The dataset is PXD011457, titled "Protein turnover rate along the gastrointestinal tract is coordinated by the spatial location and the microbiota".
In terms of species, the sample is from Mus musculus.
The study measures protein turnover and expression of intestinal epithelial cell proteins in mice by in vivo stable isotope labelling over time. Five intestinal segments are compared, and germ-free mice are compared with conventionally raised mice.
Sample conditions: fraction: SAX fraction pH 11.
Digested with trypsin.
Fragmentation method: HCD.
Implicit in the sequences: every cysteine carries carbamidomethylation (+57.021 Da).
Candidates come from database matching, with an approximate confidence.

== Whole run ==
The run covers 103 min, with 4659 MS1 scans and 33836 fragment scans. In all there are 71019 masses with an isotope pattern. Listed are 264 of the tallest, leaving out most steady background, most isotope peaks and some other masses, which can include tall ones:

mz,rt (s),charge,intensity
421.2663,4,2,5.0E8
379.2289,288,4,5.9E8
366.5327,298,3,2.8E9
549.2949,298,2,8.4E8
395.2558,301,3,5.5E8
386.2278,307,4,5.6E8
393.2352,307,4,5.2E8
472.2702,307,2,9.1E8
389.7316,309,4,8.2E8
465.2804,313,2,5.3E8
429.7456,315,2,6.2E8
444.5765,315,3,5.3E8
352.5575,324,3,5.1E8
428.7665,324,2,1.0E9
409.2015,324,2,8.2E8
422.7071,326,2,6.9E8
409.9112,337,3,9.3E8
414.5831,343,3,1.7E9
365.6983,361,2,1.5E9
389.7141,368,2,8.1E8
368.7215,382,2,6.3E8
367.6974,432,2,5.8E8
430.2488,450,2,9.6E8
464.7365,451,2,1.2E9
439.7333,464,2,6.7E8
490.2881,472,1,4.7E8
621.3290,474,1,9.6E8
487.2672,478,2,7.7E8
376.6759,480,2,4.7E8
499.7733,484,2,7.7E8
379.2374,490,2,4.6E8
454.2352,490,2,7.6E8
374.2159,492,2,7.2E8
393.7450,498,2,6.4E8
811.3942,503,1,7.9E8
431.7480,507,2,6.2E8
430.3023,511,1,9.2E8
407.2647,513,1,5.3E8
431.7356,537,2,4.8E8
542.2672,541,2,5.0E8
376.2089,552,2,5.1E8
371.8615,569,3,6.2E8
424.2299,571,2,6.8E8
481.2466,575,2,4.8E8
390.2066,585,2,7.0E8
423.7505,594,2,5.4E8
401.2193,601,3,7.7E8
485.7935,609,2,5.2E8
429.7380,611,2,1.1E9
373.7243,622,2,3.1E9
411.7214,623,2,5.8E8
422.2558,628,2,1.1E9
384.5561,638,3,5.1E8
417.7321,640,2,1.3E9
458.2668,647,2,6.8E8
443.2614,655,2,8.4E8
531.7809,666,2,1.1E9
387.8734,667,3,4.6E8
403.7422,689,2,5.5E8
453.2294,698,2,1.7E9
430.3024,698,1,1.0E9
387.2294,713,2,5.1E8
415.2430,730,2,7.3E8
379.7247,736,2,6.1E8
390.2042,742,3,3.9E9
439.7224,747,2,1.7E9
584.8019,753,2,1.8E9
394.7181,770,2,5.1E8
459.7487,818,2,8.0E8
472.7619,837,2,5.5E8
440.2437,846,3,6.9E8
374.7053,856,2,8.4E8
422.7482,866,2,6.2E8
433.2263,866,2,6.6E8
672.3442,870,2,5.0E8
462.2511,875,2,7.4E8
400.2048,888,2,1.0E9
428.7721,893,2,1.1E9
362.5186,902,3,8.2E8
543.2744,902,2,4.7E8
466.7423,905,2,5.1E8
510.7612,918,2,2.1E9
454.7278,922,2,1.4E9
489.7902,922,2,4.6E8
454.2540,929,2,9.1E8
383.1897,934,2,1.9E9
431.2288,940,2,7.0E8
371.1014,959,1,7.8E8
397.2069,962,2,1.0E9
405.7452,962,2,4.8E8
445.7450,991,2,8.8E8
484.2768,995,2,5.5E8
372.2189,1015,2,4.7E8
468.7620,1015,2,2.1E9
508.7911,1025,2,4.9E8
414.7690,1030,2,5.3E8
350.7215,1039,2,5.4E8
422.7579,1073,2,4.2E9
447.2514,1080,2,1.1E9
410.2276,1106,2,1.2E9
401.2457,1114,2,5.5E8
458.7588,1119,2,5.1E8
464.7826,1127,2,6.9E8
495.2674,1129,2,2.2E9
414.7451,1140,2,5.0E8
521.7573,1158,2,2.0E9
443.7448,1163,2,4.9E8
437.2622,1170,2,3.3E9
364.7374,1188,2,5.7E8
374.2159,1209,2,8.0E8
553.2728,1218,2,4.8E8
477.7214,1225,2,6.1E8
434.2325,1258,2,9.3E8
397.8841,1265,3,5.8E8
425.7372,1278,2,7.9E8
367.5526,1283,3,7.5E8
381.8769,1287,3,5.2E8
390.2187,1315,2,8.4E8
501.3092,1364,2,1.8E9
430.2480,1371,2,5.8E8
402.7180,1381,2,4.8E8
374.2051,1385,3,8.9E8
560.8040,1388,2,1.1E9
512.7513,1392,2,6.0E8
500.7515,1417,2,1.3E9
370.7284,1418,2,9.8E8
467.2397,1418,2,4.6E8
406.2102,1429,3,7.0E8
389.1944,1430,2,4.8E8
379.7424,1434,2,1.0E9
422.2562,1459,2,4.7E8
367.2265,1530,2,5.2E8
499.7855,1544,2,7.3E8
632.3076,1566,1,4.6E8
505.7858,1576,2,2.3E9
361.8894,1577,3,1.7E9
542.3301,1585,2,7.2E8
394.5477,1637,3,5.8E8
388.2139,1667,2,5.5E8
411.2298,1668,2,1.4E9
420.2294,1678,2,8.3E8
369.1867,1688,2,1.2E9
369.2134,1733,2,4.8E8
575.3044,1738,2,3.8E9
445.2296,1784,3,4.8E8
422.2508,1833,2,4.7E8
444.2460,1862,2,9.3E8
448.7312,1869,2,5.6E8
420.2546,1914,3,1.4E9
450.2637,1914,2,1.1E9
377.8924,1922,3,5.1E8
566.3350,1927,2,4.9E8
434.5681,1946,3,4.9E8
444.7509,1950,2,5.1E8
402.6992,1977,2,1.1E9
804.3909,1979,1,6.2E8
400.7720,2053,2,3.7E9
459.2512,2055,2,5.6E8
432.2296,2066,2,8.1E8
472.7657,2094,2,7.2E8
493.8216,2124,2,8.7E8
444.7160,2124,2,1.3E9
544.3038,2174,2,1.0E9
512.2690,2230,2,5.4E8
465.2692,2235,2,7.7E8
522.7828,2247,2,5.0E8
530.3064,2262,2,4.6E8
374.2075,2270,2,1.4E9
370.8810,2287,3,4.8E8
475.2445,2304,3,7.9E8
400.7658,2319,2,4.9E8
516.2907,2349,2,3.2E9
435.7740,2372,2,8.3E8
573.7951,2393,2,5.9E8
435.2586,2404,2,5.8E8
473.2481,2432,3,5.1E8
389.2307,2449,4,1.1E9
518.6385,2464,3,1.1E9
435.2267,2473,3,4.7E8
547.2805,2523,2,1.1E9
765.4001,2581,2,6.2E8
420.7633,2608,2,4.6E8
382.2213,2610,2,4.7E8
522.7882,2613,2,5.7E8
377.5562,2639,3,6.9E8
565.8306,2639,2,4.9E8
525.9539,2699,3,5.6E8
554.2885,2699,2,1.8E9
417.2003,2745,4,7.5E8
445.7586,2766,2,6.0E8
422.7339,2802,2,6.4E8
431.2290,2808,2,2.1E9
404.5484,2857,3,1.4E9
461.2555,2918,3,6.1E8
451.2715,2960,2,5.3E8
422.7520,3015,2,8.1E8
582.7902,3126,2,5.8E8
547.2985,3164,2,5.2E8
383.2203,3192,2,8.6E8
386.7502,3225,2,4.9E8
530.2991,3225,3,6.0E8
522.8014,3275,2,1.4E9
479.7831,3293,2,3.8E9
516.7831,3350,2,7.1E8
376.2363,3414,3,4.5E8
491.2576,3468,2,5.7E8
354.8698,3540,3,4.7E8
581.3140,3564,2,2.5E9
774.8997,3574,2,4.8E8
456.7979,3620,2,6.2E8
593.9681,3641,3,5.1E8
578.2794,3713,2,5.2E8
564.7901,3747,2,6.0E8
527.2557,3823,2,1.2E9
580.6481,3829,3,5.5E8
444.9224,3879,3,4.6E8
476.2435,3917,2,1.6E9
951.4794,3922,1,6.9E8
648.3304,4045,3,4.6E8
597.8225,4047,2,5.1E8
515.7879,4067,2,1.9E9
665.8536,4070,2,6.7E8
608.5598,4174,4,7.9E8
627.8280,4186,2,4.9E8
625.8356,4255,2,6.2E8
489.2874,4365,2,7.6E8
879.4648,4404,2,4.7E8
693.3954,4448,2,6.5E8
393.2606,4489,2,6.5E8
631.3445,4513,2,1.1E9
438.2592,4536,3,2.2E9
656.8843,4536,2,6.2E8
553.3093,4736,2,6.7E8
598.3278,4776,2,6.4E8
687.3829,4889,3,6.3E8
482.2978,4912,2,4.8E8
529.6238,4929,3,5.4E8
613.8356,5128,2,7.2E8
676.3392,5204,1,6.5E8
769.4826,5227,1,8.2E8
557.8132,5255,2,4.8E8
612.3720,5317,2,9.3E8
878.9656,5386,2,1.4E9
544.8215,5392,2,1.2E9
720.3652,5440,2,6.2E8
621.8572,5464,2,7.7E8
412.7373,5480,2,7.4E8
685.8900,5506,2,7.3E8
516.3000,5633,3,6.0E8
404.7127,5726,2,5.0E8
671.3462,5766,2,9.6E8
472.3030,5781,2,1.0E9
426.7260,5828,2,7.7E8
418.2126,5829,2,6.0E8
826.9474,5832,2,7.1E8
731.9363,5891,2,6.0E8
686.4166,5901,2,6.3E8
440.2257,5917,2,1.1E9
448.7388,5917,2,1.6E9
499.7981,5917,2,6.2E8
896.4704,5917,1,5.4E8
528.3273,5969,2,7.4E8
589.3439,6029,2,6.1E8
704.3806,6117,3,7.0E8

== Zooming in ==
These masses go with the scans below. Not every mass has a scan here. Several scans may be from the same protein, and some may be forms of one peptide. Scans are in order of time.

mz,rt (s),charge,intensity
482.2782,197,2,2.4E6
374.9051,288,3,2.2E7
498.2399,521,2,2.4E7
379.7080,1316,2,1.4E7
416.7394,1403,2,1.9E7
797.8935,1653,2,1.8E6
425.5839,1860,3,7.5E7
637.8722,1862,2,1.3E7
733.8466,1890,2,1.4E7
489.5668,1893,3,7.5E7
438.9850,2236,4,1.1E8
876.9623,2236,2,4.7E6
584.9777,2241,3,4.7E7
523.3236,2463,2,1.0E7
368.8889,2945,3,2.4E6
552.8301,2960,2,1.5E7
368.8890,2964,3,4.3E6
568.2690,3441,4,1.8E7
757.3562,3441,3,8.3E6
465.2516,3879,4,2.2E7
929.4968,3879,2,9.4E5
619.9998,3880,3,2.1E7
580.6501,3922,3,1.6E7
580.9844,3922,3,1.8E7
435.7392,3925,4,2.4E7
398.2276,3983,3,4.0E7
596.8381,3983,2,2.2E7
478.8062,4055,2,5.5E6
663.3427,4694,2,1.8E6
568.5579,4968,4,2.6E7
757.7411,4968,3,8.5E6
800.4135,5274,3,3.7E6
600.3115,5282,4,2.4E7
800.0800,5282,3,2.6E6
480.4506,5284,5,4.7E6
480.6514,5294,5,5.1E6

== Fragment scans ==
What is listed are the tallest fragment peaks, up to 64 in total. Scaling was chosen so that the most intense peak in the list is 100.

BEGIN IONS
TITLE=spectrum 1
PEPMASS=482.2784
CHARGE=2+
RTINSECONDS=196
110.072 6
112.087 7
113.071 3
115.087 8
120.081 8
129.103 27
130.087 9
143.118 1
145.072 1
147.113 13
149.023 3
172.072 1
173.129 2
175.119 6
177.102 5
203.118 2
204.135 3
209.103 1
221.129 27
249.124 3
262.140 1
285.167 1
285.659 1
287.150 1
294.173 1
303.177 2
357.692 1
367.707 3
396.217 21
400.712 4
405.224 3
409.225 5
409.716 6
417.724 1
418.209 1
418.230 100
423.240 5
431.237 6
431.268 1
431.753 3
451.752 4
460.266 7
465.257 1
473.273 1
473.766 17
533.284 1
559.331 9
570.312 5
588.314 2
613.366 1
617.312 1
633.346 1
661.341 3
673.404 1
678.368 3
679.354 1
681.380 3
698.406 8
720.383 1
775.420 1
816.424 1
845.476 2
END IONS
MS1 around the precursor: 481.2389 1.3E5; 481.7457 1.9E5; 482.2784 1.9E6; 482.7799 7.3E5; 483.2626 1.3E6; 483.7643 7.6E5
What it could be:
1. TFRQQRK (probable)
Protein: Cytosolic phospholipase A2 (Pla2g4a, P47713)
Fragment assignments:
147.113 → y1+ +K
431.268 → y3+ +QR
559.331 → y4+ +Q
431.753 → y6++ +FR
249.124 → b2+ +TF
405.224 → b3+ +R
533.284 → b4+ +Q
661.341 → b5+ +Q
409.225 → b6++ +R
129.103 → y1-H2O+
130.087 → y1-NH3+
698.406 → y5-NH3+
845.476 → y6-NH3+
423.240 → y6-NH3++
400.712 → b6-NH3++
221.129 → a2+
633.346 → a5+
473.273 → precursor-H2O++
473.766 → precursor-NH3++
112.087 → imm(R-NH3)
120.081 → imm(F)

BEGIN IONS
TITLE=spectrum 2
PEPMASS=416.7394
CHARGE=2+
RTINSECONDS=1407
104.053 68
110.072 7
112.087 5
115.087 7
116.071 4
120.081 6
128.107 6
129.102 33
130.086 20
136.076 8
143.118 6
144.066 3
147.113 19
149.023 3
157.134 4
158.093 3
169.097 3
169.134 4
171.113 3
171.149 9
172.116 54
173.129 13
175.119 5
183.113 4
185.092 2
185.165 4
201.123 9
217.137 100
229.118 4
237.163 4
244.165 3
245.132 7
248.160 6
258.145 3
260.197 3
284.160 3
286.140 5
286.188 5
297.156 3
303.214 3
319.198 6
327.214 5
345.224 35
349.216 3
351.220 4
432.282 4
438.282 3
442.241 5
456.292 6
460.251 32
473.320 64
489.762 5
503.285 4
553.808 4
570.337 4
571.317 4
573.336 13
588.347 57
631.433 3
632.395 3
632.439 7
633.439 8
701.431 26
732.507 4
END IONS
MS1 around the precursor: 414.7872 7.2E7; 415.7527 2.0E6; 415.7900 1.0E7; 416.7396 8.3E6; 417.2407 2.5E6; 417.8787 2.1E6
What it could be:
1. MLDGLRK (probable)
Protein: 116 kDa U5 small nuclear ribonucleoprotein component (Eftud2, O08810)
Fragment assignments:
147.113 → y1+ +K
303.214 → y2+ +R
473.320 → y4+ +GL
237.163 → y4++
588.347 → y5+ +D
701.431 → y6+ +L
351.220 → y6++
245.132 → b2+ +ML
129.102 → y1-H2O+
130.086 → y1-NH3+
286.188 → y2-NH3+
456.292 → y4-NH3+
570.337 → y5-H2O+
571.317 → y5-NH3+
217.137 → a2+
143.118 → GL-CO internal
171.113 → GL internal
201.123 → LD-CO internal
229.118 → LD internal
286.140 → LDG internal
327.214 → GLR internal
442.241 → DGLR internal
104.053 → imm(M)
112.087 → imm(R-NH3)

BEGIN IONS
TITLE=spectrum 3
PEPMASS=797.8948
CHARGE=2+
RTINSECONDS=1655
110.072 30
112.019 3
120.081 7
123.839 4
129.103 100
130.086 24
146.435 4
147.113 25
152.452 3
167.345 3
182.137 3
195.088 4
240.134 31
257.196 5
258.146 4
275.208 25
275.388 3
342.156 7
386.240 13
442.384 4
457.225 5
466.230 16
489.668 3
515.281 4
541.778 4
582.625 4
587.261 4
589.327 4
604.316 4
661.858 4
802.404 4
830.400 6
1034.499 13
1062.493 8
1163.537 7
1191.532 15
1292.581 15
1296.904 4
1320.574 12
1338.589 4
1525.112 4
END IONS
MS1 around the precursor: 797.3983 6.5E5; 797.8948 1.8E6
What it could be:
1. FGHGRFQTMEEKK (confident)
Protein: Large ribosomal subunit protein uL3 (Rpl3, P27659)
Fragment assignments:
147.113 → y1+ +K
275.208 → y2+ +K
342.156 → b3+ +FGH
830.400 → b7+
466.230 → b8++ +T
1062.493 → b9+ +M
1191.532 → b10+ +E
1320.574 → b11+ +E
129.103 → y1-H2O+
130.086 → y1-NH3+
257.196 → y2-H2O+
386.240 → y3-H2O+
515.281 → y4-H2O+
457.225 → b8-H2O++
587.261 → b10-H2O++
1034.499 → a9+
1163.537 → a10+
1292.581 → a11+
195.088 → GH internal
240.134 → EK-H2O internal
258.146 → EK internal
110.072 → imm(H)
120.081 → imm(F)

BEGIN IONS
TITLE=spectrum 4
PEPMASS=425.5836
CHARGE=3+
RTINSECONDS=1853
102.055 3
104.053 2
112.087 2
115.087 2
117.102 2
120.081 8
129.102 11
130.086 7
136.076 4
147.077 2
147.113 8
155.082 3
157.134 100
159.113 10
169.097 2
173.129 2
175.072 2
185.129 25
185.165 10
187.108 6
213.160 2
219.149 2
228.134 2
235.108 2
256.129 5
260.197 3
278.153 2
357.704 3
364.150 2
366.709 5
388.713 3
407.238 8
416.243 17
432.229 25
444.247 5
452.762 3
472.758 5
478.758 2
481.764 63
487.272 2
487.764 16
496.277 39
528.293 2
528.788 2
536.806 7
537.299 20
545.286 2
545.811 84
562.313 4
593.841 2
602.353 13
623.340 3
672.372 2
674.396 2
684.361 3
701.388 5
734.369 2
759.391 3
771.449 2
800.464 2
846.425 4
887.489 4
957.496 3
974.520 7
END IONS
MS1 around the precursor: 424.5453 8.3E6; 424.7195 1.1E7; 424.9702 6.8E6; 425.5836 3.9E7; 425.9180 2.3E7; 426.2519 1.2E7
What it could be:
1. ALVSSVRQRMK (confident)
Protein: Albumin (Alb, P07724)
Fragment assignments:
147.113 → y1+ +K
278.153 → y2+ +M
562.313 → y4+ +QR
452.762 → y7++ +SVR
496.277 → y8++ +S
545.811 → y9++ +V
602.353 → y10++ +L
185.129 → b2+ +AL
129.102 → y1-H2O+
130.086 → y1-NH3+
416.243 → y3-H2O+
545.286 → y4-NH3+
701.388 → y5-NH3+
800.464 → y6-NH3+
887.489 → y7-NH3+
444.247 → y7-NH3++
974.520 → y8-NH3+
487.272 → y8-H2O++
487.764 → y8-NH3++
536.806 → y9-H2O++
537.299 → y9-NH3++
593.841 → y10-NH3++
157.134 → a2+
147.077 → SS-CO internal
159.113 → VS-CO internal
169.097 → VS-H2O internal
175.072 → SS internal
185.165 → LV-CO internal
187.108 → VS internal
213.160 → LV internal
104.053 → imm(M)
112.087 → imm(R-NH3)

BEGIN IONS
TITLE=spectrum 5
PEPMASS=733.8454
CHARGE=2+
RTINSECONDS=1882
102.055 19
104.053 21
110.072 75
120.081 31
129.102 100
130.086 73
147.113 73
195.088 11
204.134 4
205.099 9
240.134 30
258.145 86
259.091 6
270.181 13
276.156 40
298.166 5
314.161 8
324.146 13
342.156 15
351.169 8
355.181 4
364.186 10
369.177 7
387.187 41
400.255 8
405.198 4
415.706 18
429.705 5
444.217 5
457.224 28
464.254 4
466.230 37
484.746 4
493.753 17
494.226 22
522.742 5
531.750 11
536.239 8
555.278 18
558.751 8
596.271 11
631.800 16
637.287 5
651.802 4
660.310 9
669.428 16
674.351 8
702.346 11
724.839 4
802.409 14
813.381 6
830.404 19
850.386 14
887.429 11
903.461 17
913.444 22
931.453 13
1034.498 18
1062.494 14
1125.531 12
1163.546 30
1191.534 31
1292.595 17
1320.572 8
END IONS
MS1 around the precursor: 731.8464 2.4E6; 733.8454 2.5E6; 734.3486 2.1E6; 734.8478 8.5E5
Against scan 3, the neutral mass is about 128.10 Da lighter. Recurring here: scan 3's b3+, b7+, b8++, b9+, b10+, b11+ and y1+.
What it could be:
1. FGHGRFQTMEEK (confident)
Protein: Large ribosomal subunit protein uL3 (Rpl3, P27659)
Fragment assignments:
147.113 → y1+ +K
276.156 → y2+ +E
405.198 → y3+ +E
536.239 → y4+ +M
637.287 → y5+ +T
1125.531 → y9+
631.800 → y10++ +H
660.310 → y11++ +G
205.099 → b2+ +FG
342.156 → b3+ +H
555.278 → b5+ +GR
702.346 → b6+ +F
830.404 → b7+ +Q
415.706 → b7++
931.453 → b8+ +T
466.230 → b8++
1062.494 → b9+ +M
531.750 → b9++
1191.534 → b10+ +E
596.271 → b10++
1320.572 → b11+ +E
129.102 → y1-H2O+
130.086 → y1-NH3+
258.145 → y2-H2O+
387.187 → y3-H2O+
651.802 → y11-NH3++
324.146 → b3-H2O+
813.381 → b7-NH3+
913.444 → b8-H2O+
457.224 → b8-H2O++
522.742 → b9-H2O++
314.161 → a3+
674.351 → a6+
802.409 → a7+
903.461 → a8+
1034.498 → a9+
1163.546 → a10+
724.839 → precursor-H2O++
195.088 → GH internal
259.091 → EE internal
102.055 → imm(E)
104.053 → imm(M)
110.072 → imm(H)
120.081 → imm(F)

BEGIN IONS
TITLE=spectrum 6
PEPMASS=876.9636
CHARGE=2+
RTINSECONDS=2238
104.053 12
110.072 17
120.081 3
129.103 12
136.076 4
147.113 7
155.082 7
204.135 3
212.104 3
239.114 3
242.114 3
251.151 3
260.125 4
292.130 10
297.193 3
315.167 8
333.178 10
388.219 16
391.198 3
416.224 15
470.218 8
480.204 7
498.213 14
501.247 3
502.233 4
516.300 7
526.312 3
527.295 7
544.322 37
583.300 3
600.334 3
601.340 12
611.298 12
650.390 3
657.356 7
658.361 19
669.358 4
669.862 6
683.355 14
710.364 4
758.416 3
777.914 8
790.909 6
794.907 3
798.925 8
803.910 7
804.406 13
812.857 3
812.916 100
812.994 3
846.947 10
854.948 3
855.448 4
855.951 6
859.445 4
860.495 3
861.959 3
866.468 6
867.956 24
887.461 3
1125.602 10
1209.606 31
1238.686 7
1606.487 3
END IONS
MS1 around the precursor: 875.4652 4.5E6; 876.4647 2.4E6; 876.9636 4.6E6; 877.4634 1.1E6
What it could be:
1. AGMTHIVREVDRPGSK (confident)
Protein: Large ribosomal subunit protein uL3 (Rpl3, P27659)
Fragment assignments:
147.113 → y1+ +K
388.219 → y4+ +PGS
544.322 → y5+ +R
758.416 → y7+ +VD
887.461 → y8+ +E
498.213 → b5+
611.298 → b6+ +I
710.364 → b7+ +V
866.468 → b8+ +R
1209.606 → b11+ +EVD
683.355 → b12++ +R
803.910 → b15++ +PGS
129.103 → y1-H2O+
526.312 → y5-H2O+
527.295 → y5-NH3+
1125.602 → y10-NH3+
1238.686 → y11-NH3+
480.204 → b5-H2O+
794.907 → b15-H2O++
470.218 → a5+
583.300 → a6+
867.956 → precursor-H2O++
155.082 → PG internal
239.114 → TH internal
242.114 → PGS internal
251.151 → HI internal
104.053 → imm(M)
110.072 → imm(H)

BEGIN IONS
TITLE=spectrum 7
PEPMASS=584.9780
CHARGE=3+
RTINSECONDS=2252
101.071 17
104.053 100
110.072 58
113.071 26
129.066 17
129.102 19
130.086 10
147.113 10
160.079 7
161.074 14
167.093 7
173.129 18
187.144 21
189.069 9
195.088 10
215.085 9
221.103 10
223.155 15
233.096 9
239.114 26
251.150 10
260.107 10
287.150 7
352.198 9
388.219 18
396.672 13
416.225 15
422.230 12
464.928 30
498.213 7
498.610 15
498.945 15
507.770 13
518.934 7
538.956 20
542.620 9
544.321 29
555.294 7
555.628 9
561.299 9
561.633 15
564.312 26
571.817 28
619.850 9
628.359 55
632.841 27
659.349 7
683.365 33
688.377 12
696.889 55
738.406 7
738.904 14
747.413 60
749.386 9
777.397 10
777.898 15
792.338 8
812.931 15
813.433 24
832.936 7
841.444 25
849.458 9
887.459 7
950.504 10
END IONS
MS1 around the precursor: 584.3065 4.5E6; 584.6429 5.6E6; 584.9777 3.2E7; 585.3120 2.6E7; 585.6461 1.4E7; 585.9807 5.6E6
The same neutral mass as scan 6, in a different charge state and at about the same time. The peaks in common include scan 6's b5+, y1+, y4+, y5+ and y8+.
What it could be:
1. AGMTHIVREVDRPGSK (confident)
Protein: Large ribosomal subunit protein uL3 (Rpl3, P27659)
Fragment assignments:
147.113 → y1+ +K
388.219 → y4+ +PGS
544.321 → y5+ +R
659.349 → y6+ +D
887.459 → y8+ +EV
571.817 → y10++ +VR
628.359 → y11++ +I
696.889 → y12++ +H
747.413 → y13++ +T
498.610 → y13+++
812.931 → y14++ +M
841.444 → y15++ +G
561.299 → y15+++
129.066 → b2+ +AG
260.107 → b3+ +M
498.213 → b5+ +TH
129.102 → y1-H2O+
130.086 → y1-NH3+
619.850 → y11-NH3++
688.377 → y12-NH3++
738.406 → y13-H2O++
738.904 → y13-NH3++
832.936 → y15-NH3++
101.071 → a2+
161.074 → GM-CO internal
189.069 → GM internal
215.085 → MT-H2O internal
221.103 → TH-H2O internal
223.155 → HI-CO internal
233.096 → MT internal
239.114 → TH internal
251.150 → HI internal
352.198 → THI internal
104.053 → imm(M)
110.072 → imm(H)
498.945 → y13+++ M+1
561.633 → y15+++ M+1
813.433 → y14++ M+1

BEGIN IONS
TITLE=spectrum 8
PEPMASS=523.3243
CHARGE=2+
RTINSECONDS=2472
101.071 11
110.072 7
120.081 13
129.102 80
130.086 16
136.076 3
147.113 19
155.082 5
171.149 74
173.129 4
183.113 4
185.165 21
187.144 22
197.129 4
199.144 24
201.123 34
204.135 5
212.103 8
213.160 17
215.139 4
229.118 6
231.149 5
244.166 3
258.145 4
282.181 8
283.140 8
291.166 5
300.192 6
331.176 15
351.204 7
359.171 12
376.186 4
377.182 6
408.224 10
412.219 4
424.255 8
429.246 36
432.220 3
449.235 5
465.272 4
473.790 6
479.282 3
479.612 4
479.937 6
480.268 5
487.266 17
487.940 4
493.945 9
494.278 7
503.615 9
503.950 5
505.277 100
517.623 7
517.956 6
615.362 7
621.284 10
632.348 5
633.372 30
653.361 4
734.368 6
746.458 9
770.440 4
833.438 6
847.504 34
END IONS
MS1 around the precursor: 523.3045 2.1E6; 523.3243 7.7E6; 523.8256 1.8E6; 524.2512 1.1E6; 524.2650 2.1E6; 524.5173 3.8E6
What it could be:
1. VVTIKPGGFK (confident)
Protein: Estradiol 17-beta-dehydrogenase 2 (Hsd17b2, P51658)
Fragment assignments:
147.113 → y1+ +K
351.204 → y3+ +GF
408.224 → y4+ +G
505.277 → y5+ +P
633.372 → y6+ +K
746.458 → y7+ +I
847.504 → y8+ +T
424.255 → y8++
473.790 → y9++ +V
199.144 → b2+ +VV
300.192 → b3+ +T
129.102 → y1-H2O+
130.086 → y1-NH3+
465.272 → y9-NH3++
282.181 → b3-H2O+
171.149 → a2+
155.082 → PG internal
173.129 → VT-CO internal
183.113 → VT-H2O internal
187.144 → TI-CO internal
197.129 → TI-H2O internal
201.123 → VT internal
212.103 → PGG internal
215.139 → TI internal
359.171 → PGGF internal
120.081 → imm(F)

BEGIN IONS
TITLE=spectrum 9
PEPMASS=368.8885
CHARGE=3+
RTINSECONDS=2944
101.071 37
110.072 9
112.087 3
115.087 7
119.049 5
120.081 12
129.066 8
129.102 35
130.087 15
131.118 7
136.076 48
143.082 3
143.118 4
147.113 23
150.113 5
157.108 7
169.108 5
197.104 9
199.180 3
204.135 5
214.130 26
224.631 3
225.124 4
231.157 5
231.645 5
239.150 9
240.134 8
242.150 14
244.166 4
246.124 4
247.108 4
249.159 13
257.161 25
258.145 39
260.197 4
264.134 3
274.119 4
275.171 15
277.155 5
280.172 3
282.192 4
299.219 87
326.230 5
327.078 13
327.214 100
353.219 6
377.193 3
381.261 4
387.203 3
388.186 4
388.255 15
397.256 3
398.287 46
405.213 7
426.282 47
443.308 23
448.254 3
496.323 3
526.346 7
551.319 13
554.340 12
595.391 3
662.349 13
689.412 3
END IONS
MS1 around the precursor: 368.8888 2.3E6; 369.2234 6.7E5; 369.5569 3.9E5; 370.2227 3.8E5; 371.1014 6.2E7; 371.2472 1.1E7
What it could be:
1. RGIVQYLQK (confident)
Protein: Endoplasmic reticulum aminopeptidase 1 (Erap1, Q9EQH2)
Fragment assignments:
147.113 → y1+ +K
275.171 → y2+ +Q
388.255 → y3+ +L
551.319 → y4+ +Y
214.130 → b2+ +RG
327.214 → b3+ +I
426.282 → b4+ +V
554.340 → b5+ +Q
129.102 → y1-H2O+
130.087 → y1-NH3+
257.161 → y2-H2O+
258.145 → y2-NH3+
662.349 → y5-NH3+
197.104 → b2-NH3+
299.219 → a3+
398.287 → a4+
526.346 → a5+
242.150 → LQ internal
249.159 → YL-CO internal
277.155 → YL internal
405.213 → QYL internal
101.071 → imm(Q)
112.087 → imm(R-NH3)
136.076 → imm(Y)

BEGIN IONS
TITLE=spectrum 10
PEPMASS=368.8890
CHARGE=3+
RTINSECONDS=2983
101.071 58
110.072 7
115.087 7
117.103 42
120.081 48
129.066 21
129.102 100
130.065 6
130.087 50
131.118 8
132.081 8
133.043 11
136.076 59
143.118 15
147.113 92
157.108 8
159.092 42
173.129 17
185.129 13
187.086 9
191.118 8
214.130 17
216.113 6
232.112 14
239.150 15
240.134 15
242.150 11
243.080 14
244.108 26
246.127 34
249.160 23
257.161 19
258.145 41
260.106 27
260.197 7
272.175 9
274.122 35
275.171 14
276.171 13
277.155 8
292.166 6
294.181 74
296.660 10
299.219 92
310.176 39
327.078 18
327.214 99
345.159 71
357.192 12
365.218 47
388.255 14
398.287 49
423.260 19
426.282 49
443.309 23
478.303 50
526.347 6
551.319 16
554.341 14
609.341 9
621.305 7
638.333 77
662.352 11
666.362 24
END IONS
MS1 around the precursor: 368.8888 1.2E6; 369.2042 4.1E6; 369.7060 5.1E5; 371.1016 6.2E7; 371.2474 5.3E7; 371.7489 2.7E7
Same precursor as scan 9. The peaks in common include scan 9's b2+, b3+, b4+, b5+, y1+, y2+, y3+ and y4+.
What it could be:
1. RGIVQYLQK (confident)
Protein: Endoplasmic reticulum aminopeptidase 1 (Erap1, Q9EQH2)
Fragment assignments:
147.113 → y1+ +K
275.171 → y2+ +Q
388.255 → y3+ +L
551.319 → y4+ +Y
214.130 → b2+ +RG
327.214 → b3+ +I
426.282 → b4+ +V
554.341 → b5+ +Q
129.102 → y1-H2O+
130.087 → y1-NH3+
257.161 → y2-H2O+
258.145 → y2-NH3+
662.352 → y5-NH3+
299.219 → a3+
398.287 → a4+
526.347 → a5+
101.071 → imm(Q)
136.076 → imm(Y)

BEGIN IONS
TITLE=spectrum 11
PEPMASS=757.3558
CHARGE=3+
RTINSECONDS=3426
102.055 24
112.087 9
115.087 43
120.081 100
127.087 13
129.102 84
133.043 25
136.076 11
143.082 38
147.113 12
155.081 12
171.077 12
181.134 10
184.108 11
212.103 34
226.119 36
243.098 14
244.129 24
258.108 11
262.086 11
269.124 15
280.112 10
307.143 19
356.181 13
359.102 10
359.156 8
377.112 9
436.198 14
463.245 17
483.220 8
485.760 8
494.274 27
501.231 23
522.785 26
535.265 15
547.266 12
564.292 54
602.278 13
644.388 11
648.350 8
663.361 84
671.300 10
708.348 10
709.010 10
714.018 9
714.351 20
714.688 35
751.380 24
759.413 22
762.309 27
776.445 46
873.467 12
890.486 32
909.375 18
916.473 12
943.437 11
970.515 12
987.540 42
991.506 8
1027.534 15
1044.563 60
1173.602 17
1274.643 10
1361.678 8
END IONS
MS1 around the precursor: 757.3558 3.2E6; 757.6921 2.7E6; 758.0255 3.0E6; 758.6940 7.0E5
What it could be:
1. AADKDTCFSTEGPNLVTRCK (confident)
Protein: Albumin (Alb, P07724)
Fragment assignments:
147.113 → y1+ +K
307.143 → y2+ +C
463.245 → y3+ +R
564.292 → y4+ +T
663.361 → y5+ +V
776.445 → y6+ +L
890.486 → y7+ +N
987.540 → y8+ +P
494.274 → y8++
1044.563 → y9+ +G
522.785 → y9++
1173.602 → y10+ +E
1274.643 → y11+ +T
1361.678 → y12+ +S
143.082 → b2+ +AA
258.108 → b3+ +D
501.231 → b5+ +KD
602.278 → b6+ +T
762.309 → b7+ +C
909.375 → b8+ +F
129.102 → y1-H2O+
547.266 → y4-NH3+
759.413 → y6-NH3+
873.467 → y7-NH3+
970.515 → y8-NH3+
485.760 → y8-NH3++
1027.534 → y9-NH3+
483.220 → b5-H2O+
115.087 → a2+
127.087 → GP-CO internal
155.081 → GP internal
184.108 → PN-CO internal
212.103 → PN internal
244.129 → DK internal
262.086 → TC internal
269.124 → GPN internal
359.102 → DTC-H2O internal
359.156 → DKD internal
377.112 → DTC internal
102.055 → imm(E)
112.087 → imm(R-NH3)
120.081 → imm(F)
133.043 → imm(C(cam))

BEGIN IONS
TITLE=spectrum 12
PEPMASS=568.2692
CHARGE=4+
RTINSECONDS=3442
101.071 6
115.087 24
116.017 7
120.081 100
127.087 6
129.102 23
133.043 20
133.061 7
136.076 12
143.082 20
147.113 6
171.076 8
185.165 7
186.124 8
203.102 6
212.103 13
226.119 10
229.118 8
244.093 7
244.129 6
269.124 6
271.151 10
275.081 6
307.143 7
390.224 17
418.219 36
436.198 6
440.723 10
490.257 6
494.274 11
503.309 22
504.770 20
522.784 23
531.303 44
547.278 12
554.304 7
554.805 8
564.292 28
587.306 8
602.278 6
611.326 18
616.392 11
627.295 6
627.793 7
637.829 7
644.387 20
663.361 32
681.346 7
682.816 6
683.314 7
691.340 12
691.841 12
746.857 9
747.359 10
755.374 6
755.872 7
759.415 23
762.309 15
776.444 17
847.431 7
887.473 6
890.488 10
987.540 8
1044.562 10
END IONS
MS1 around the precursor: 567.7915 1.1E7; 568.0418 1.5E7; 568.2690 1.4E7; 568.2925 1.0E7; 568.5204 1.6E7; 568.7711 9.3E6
Same neutral mass as scan 11, in a different charge state and at about the same time. Shared peaks include that scan's y4+, y5+, y6+, y7+, y8+, y8++, y9+ and y9++.
What it could be:
1. AADKDTCFSTEGPNLVTRCK (confident)
Protein: Albumin (Alb, P07724)
Fragment assignments:
147.113 → y1+ +K
307.143 → y2+ +C
564.292 → y4+ +TR
663.361 → y5+ +V
776.444 → y6+ +L
890.488 → y7+ +N
987.540 → y8+ +P
494.274 → y8++
1044.562 → y9+ +G
522.784 → y9++
587.306 → y10++ +E
637.829 → y11++ +T
681.346 → y12++ +S
143.082 → b2+ +AA
602.278 → b6+
762.309 → b7+ +C
129.102 → y1-H2O+
759.415 → y6-NH3+
115.087 → a2+
212.103 → PN internal
244.129 → DK internal
269.124 → GPN internal
120.081 → imm(F)
133.043 → imm(C(cam))

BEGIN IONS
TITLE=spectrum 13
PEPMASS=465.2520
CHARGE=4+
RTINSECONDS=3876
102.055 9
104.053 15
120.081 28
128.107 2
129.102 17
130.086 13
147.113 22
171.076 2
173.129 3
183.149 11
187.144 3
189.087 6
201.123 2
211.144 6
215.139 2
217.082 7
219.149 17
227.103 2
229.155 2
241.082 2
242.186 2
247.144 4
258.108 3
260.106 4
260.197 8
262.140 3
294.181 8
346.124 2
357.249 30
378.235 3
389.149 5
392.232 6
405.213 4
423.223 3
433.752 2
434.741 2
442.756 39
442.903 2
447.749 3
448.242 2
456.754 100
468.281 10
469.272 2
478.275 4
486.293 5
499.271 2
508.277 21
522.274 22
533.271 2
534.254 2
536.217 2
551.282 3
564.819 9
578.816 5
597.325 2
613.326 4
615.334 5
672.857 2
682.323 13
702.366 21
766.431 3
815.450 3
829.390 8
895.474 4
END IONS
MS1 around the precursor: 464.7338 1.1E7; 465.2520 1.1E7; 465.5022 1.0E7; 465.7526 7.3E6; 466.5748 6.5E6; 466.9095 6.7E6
What it could be:
1. ATLRRGAGEMLSEEPLK (confident)
Protein: Endoplasmic reticulum aminopeptidase 1 (Erap1, Q9EQH2)
Fragment assignments:
147.113 → y1+ +K
260.197 → y2+ +L
357.249 → y3+ +P
486.293 → y4+ +E
615.334 → y5+ +E
702.366 → y6+ +S
815.450 → y7+ +L
392.232 → b8++
456.754 → b9++ +E
522.274 → b10++ +M
578.816 → b11++ +L
129.102 → y1-H2O+
130.086 → y1-NH3+
242.186 → y2-H2O+
468.281 → y4-H2O+
597.325 → y5-H2O+
766.431 → b8-NH3+
895.474 → b9-NH3+
447.749 → b9-H2O++
448.242 → b9-NH3++
613.326 → b12-H2O++
173.129 → LS-CO internal
183.149 → PL-CO internal
187.144 → TL-CO internal
189.087 → SE-CO internal
201.123 → LS internal
211.144 → PL internal
215.139 → TL internal
217.082 → SE internal
227.103 → EP internal
258.108 → AGE internal
346.124 → SEE internal
389.149 → AGEM internal
102.055 → imm(E)
104.053 → imm(M)
Looks chimeric with: VFMQEFK (2+), giving b2+ 247.144, y2+ 294.181, y3+ 423.223, y4+ 551.282, y5+ 682.323, y6+ 829.390

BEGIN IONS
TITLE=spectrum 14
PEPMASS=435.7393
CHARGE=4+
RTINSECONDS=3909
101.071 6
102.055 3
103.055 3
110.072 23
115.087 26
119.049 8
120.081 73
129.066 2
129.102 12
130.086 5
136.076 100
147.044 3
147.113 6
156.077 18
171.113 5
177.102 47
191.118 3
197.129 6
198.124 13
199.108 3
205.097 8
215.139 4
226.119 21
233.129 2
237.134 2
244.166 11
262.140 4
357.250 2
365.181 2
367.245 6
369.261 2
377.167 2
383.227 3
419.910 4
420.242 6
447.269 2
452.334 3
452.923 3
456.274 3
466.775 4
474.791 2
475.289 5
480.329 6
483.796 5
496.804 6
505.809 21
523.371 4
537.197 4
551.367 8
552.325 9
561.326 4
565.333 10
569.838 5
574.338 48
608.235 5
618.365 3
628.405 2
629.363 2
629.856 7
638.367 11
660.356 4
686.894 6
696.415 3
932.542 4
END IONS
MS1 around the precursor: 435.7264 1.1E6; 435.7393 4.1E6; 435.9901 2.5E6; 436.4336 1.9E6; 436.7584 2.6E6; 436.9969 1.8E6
What it could be:
1. GFYPQPTPRALRTVH (confident)
Protein: Estradiol 17-beta-dehydrogenase 2 (Hsd17b2, P51658)
Fragment assignments:
156.077 → y1+ +H
696.415 → y6+
475.289 → y8++ +PR
574.338 → y10++ +PT
383.227 → y10+++
638.367 → y11++ +Q
686.894 → y12++ +P
205.097 → b2+ +GF
237.134 → y2-H2O+
932.542 → y8-NH3+
466.775 → y8-NH3++
565.333 → y10-H2O++
629.363 → y11-H2O++
629.856 → y11-NH3++
177.102 → a2+
171.113 → PT-CO internal
198.124 → PQ-CO internal
199.108 → PT internal
226.119 → PQ internal
101.071 → imm(Q)
110.072 → imm(H)
120.081 → imm(F)
136.076 → imm(Y)

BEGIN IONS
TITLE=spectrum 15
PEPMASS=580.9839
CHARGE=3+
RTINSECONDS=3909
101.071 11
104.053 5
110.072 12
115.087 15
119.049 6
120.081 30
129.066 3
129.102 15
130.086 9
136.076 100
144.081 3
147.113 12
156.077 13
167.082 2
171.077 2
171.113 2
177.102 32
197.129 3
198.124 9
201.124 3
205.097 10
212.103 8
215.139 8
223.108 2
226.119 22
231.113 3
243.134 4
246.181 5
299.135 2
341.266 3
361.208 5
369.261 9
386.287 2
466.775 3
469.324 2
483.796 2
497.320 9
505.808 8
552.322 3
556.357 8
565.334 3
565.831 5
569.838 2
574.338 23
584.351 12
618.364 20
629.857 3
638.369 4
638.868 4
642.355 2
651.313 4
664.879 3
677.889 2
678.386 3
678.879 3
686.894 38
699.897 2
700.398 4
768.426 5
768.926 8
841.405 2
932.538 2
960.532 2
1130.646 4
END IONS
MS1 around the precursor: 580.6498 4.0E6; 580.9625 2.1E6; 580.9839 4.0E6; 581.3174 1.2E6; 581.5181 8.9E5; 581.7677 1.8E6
What it could be:
1. GFYPQPTPRALRTVH picked at isotope +1 (probable)
Protein: Estradiol 17-beta-dehydrogenase 2 (Hsd17b2, P51658)
Fragment assignments:
156.077 → y1+ +H
574.338 → y10++
638.369 → y11++ +Q
686.894 → y12++ +P
768.426 → y13++ +Y
205.097 → b2+ +GF
932.538 → y8-NH3+
466.775 → y8-NH3++
1130.646 → y10-NH3+
565.334 → y10-H2O++
565.831 → y10-NH3++
629.857 → y11-NH3++
677.889 → y12-H2O++
678.386 → y12-NH3++
177.102 → a2+
198.124 → PQ-CO internal
201.124 → TV internal
226.119 → PQ internal
101.071 → imm(Q)
110.072 → imm(H)
120.081 → imm(F)
136.076 → imm(Y)
638.868 → y11++ M+1
768.926 → y13++ M+1

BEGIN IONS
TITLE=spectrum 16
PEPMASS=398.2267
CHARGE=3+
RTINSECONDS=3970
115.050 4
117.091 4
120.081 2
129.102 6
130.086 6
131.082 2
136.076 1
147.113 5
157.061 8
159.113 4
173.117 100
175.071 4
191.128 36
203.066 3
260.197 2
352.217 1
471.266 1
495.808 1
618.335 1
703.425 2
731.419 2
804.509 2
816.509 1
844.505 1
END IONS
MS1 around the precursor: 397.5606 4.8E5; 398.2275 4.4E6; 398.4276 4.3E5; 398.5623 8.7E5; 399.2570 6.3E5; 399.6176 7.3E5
What it could be:
1. SDSVQRFLLK (probable)
Protein: Endoplasmic reticulum aminopeptidase 1 (Erap1, Q9EQH2)
Fragment assignments:
147.113 → y1+ +K
260.197 → y2+ +L
804.509 → y6+
495.808 → y8++ +SV
203.066 → b2+ +SD
129.102 → y1-H2O+
130.086 → y1-NH3+
175.071 → a2+
120.081 → imm(F)

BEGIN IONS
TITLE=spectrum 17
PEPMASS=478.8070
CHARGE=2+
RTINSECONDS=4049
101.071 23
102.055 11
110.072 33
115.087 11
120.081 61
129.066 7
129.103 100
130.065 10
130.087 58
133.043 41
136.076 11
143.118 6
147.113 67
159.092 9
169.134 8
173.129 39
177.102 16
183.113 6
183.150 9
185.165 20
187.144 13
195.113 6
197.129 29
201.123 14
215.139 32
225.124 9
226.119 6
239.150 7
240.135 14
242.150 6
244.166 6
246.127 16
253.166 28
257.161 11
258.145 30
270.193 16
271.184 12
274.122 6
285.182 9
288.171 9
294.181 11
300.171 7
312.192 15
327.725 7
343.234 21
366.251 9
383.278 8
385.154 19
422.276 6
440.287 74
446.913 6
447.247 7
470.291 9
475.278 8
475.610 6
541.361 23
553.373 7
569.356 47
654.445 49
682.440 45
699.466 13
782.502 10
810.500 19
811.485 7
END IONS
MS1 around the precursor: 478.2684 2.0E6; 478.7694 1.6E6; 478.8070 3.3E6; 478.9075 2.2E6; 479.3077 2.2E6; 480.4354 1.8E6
What it could be:
1. IRLWLQK (confident)
Protein: Endoplasmic reticulum aminopeptidase 1 (Erap1, Q9EQH2)
Fragment assignments:
147.113 → y1+ +K
270.193 → b2+ +IR
383.278 → b3+ +L
569.356 → b4+ +W
285.182 → b4++
682.440 → b5+ +L
810.500 → b6+ +Q
129.103 → y1-H2O+
130.087 → y1-NH3+
257.161 → y2-H2O+
258.145 → y2-NH3+
253.166 → b2-NH3+
366.251 → b3-NH3+
541.361 → a4+
654.445 → a5+
782.502 → a6+
470.291 → precursor-NH3++
101.071 → imm(Q)
159.092 → imm(W)

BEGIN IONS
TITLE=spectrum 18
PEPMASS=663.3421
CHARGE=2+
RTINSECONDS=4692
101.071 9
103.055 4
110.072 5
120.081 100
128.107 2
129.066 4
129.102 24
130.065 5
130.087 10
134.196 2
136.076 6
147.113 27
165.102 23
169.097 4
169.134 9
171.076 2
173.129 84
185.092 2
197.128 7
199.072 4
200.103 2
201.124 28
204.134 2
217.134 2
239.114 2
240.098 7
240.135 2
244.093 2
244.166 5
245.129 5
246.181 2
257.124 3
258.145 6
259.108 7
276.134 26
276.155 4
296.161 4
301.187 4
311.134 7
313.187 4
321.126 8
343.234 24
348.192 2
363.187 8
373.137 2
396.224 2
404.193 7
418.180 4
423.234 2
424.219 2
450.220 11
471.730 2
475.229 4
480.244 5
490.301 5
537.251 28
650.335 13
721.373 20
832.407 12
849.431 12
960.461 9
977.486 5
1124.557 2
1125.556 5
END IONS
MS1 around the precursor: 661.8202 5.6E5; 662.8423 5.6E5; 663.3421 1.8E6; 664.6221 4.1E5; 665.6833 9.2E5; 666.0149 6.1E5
What it could be:
1. SIFQQAISSSEK picked at isotope +1 (confident)
Protein: Cystic fibrosis transmembrane conductance regulator (Cftr, P26361)
Fragment assignments:
147.113 → y1+ +K
276.155 → y2+ +E
363.187 → y3+ +S
450.220 → y4+ +S
537.251 → y5+ +S
650.335 → y6+ +I
721.373 → y7+ +A
849.431 → y8+ +Q
977.486 → y9+ +Q
1124.557 → y10+ +F
201.124 → b2+ +SI
348.192 → b3+ +F
129.102 → y1-H2O+
130.087 → y1-NH3+
258.145 → y2-H2O+
832.407 → y8-NH3+
960.461 → y9-NH3+
480.244 → y9-H2O++
173.129 → a2+
200.103 → QA internal
257.124 → QQ internal
276.134 → FQ internal
313.187 → QAI internal
404.193 → FQQ internal
475.229 → FQQA internal
101.071 → imm(Q)
120.081 → imm(F)
1125.556 → y10+ M+1

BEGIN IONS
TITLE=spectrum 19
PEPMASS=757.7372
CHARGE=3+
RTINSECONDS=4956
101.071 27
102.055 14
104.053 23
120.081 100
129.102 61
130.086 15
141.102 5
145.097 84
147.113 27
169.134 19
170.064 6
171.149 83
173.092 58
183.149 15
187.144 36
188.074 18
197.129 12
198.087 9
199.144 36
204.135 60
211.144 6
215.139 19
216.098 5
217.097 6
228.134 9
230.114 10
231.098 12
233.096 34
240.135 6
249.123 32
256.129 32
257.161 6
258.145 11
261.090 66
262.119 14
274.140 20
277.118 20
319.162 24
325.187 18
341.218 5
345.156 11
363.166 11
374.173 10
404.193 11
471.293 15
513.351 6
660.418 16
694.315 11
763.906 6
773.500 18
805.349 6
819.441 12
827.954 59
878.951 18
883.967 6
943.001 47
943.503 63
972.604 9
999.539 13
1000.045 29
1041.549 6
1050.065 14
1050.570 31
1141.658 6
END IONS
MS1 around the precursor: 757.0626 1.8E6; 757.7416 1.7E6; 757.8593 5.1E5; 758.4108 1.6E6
What it could be:
1. TATITEPRGNEEAQIFRPLK (probable)
Protein: 116 kDa U5 small nuclear ribonucleoprotein component (Eftud2, O08810)
Fragment assignments:
147.113 → y1+ +K
513.351 → y4+ +RPL
660.418 → y5+ +F
773.500 → y6+ +I
972.604 → y8+ +AQ
827.954 → y14++
943.001 → y16++ +TE
999.539 → y17++ +I
1050.065 → y18++ +T
173.092 → b2+ +TA
274.140 → b3+ +T
129.102 → y1-H2O+
130.086 → y1-NH3+
819.441 → y14-NH3++
883.967 → y15-NH3++
256.129 → b3-H2O+
145.097 → a2+
101.071 → imm(Q)
102.055 → imm(E)
120.081 → imm(F)
943.503 → y16++ M+1
1000.045 → y17++ M+1
1050.570 → y18++ M+1

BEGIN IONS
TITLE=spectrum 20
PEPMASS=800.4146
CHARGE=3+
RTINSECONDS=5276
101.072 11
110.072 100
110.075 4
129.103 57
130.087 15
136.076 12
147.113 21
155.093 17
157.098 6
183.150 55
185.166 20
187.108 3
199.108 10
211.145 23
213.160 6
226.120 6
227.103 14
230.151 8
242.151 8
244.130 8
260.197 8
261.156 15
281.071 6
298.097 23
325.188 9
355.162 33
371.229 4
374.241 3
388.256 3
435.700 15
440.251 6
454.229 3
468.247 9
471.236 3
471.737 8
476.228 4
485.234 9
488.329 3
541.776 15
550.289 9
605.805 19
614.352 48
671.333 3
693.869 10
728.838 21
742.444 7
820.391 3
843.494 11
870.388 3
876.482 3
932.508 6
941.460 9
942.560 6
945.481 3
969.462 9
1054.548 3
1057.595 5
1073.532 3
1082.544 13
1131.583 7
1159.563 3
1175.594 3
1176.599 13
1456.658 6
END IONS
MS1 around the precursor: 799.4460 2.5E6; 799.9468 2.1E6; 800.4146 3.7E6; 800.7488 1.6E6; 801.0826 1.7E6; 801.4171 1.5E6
What it could be:
1. HCSERLSVLQMDVTKPEQIK picked at isotope +1 (confident)
Protein: Estradiol 17-beta-dehydrogenase 2 (Hsd17b2, P51658)
Fragment assignments:
147.113 → y1+ +K
260.197 → y2+ +I
388.256 → y3+ +Q
614.352 → y5+ +PE
742.444 → y6+ +K
843.494 → y7+ +T
942.560 → y8+ +V
1057.595 → y9+ +D
298.097 → b2+ +HC
870.388 → b7+
435.700 → b7++
969.462 → b8+ +V
485.234 → b8++
1082.544 → b9+ +L
541.776 → b9++
605.805 → b10++ +Q
1456.658 → b12+ +MD
728.838 → b12++
129.103 → y1-H2O+
130.087 → y1-NH3+
371.229 → y3-NH3+
476.228 → b8-H2O++
820.391 → b14-NH3++
941.460 → a8+
1054.548 → a9+
185.166 → VL-CO internal
187.108 → SV internal
199.108 → PE-CO internal
213.160 → VL internal
227.103 → PE internal
230.151 → TK internal
242.151 → LQ internal
355.162 → PEQ internal
468.247 → PEQI internal
101.072 → imm(Q)
110.072 → imm(H)

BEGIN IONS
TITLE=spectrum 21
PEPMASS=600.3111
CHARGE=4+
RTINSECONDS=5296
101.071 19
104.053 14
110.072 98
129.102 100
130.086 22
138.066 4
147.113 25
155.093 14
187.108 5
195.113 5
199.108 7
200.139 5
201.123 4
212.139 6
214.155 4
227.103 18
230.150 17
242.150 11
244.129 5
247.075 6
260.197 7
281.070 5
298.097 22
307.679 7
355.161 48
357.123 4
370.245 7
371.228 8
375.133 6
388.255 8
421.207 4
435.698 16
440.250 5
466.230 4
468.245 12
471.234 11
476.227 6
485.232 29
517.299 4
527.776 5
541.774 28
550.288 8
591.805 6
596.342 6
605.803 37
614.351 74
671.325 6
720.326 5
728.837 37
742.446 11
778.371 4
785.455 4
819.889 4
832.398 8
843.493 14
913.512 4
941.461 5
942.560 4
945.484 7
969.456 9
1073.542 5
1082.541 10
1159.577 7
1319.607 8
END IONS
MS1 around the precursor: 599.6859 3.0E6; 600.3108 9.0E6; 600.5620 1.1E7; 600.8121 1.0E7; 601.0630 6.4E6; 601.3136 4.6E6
What it could be:
1. HCSERLSVLQMDVTKPEQIK (confident)
Protein: Estradiol 17-beta-dehydrogenase 2 (Hsd17b2, P51658)
Fragment assignments:
147.113 → y1+ +K
260.197 → y2+ +I
388.255 → y3+ +Q
517.299 → y4+ +E
614.351 → y5+ +P
307.679 → y5++
742.446 → y6+ +K
843.493 → y7+ +T
942.560 → y8+ +V
298.097 → b2+ +HC
435.698 → b7++
969.456 → b8+ +V
485.232 → b8++
1082.541 → b9+ +L
541.774 → b9++
605.803 → b10++ +Q
671.325 → b11++ +M
728.837 → b12++ +D
778.371 → b13++ +V
941.461 → b16++ +TKP
129.102 → y1-H2O+
130.086 → y1-NH3+
370.245 → y3-H2O+
371.228 → y3-NH3+
596.342 → y5-H2O+
476.227 → b8-H2O++
720.326 → b12-NH3++
819.889 → b14-H2O++
187.108 → SV internal
199.108 → PE-CO internal
201.123 → LS internal
212.139 → TK-H2O internal
214.155 → LQ-CO internal
227.103 → PE internal
230.150 → TK internal
242.150 → LQ internal
247.075 → MD internal
355.161 → PEQ internal
375.133 → QMD internal
468.245 → PEQI internal
101.071 → imm(Q)
104.053 → imm(M)
110.072 → imm(H)

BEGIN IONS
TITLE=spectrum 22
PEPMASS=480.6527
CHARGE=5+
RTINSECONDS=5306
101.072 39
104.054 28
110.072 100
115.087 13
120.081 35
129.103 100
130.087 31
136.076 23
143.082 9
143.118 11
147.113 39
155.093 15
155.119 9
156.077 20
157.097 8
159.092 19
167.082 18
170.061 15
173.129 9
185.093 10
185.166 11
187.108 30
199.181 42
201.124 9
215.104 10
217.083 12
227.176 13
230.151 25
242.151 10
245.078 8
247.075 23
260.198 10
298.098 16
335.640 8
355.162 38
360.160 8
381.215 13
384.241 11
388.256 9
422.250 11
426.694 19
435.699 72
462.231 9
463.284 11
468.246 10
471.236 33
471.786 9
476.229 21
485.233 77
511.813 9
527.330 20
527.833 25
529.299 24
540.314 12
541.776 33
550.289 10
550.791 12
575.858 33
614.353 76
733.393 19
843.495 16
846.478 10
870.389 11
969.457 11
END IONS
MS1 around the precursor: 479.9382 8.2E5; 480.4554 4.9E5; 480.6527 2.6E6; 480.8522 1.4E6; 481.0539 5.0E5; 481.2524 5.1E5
What it could be:
1. HCSERLSVLQMDVTKPEQIK picked at isotope +1 (confident)
Protein: Estradiol 17-beta-dehydrogenase 2 (Hsd17b2, P51658)
Fragment assignments:
147.113 → y1+ +K
260.198 → y2+ +I
388.256 → y3+ +Q
614.353 → y5+ +PE
843.495 → y7+ +TK
422.250 → y7++
471.786 → y8++ +V
529.299 → y9++ +D
298.098 → b2+ +HC
335.640 → b5++ +SER
870.389 → b7+ +LS
435.699 → b7++
969.457 → b8+ +V
485.233 → b8++
541.776 → b9++ +L
129.103 → y1-H2O+
130.087 → y1-NH3+
426.694 → b7-H2O++
476.229 → b8-H2O++
173.129 → LS-CO internal
187.108 → SV internal
201.124 → LS internal
215.104 → DV internal
217.083 → SE internal
230.151 → TK internal
242.151 → LQ internal
247.075 → MD internal
355.162 → PEQ internal
468.246 → PEQI internal
101.072 → imm(Q)
104.054 → imm(M)
110.072 → imm(H)

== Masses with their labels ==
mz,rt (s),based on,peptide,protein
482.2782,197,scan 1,TFRQQRK,Pla2g4a
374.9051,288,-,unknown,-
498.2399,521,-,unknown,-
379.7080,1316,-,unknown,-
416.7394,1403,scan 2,MLDGLRK,Eftud2
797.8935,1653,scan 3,FGHGRFQTMEEKK,Rpl3
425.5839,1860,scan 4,ALVSSVRQRMK,Alb
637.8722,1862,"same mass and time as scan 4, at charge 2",ALVSSVRQRMK,Alb
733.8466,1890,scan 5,FGHGRFQTMEEK,Rpl3
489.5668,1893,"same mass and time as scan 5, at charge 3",FGHGRFQTMEEK,Rpl3
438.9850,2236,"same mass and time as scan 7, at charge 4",AGMTHIVREVDRPGSK,Rpl3
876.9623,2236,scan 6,AGMTHIVREVDRPGSK,Rpl3
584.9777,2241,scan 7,AGMTHIVREVDRPGSK,Rpl3
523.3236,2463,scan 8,VVTIKPGGFK,Hsd17b2
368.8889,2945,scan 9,RGIVQYLQK,Erap1
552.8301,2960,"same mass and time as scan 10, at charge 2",RGIVQYLQK,Erap1
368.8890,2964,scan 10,RGIVQYLQK,Erap1
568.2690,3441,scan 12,AADKDTCFSTEGPNLVTRCK,Alb
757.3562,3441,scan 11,AADKDTCFSTEGPNLVTRCK,Alb
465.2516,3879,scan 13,ATLRRGAGEMLSEEPLK,Erap1
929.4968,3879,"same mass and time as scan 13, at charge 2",ATLRRGAGEMLSEEPLK,Erap1
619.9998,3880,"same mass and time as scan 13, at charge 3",ATLRRGAGEMLSEEPLK,Erap1
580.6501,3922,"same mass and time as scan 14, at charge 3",GFYPQPTPRALRTVH,Hsd17b2
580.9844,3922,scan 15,GFYPQPTPRALRTVH picked at isotope +1,Hsd17b2
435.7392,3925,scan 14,GFYPQPTPRALRTVH,Hsd17b2
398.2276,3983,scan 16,SDSVQRFLLK,Erap1
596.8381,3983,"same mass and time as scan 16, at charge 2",SDSVQRFLLK,Erap1
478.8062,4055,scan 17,IRLWLQK,Erap1
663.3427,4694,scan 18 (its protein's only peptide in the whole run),SIFQQAISSSEK picked at isotope +1,Cftr (rests on one peptide)
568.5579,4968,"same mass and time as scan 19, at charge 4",TATITEPRGNEEAQIFRPLK,Eftud2
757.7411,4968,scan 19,TATITEPRGNEEAQIFRPLK,Eftud2
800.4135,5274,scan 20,HCSERLSVLQMDVTKPEQIK picked at isotope +1,Hsd17b2
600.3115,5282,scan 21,HCSERLSVLQMDVTKPEQIK,Hsd17b2
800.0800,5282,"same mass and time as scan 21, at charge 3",HCSERLSVLQMDVTKPEQIK,Hsd17b2
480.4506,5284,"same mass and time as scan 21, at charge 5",HCSERLSVLQMDVTKPEQIK,Hsd17b2
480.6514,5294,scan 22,HCSERLSVLQMDVTKPEQIK picked at isotope +1,Hsd17b2

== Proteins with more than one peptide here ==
- Scans 2 and 19: 2 peptides of 116 kDa U5 small nuclear ribonucleoprotein component (Eftud2, O08810). These scans cover residues 561-580 and 602-608 of its 971 residues.
- Scans 3, 5, 6 and 7: 3 peptides of Large ribosomal subunit protein uL3 (Rpl3, P27659). These scans cover residues 51-66 and 374-386 of its 403 residues.
- Scans 4, 11 and 12: 2 peptides of Albumin (Alb, P07724). These scans cover residues 213-223 and 585-604 of its 608 residues.
- Scans 8, 14, 15, 20, 21 and 22: 3 peptides of Estradiol 17-beta-dehydrogenase 2 (Hsd17b2, P51658). These scans cover residues 128-147, 258-267 and 367-381 of its 381 residues.
- Scans 9, 10, 13, 16 and 17: 4 peptides of Endoplasmic reticulum aminopeptidase 1 (Erap1, Q9EQH2). These scans cover residues 94-110, 448-456, 563-572 and 918-924 of its 930 residues.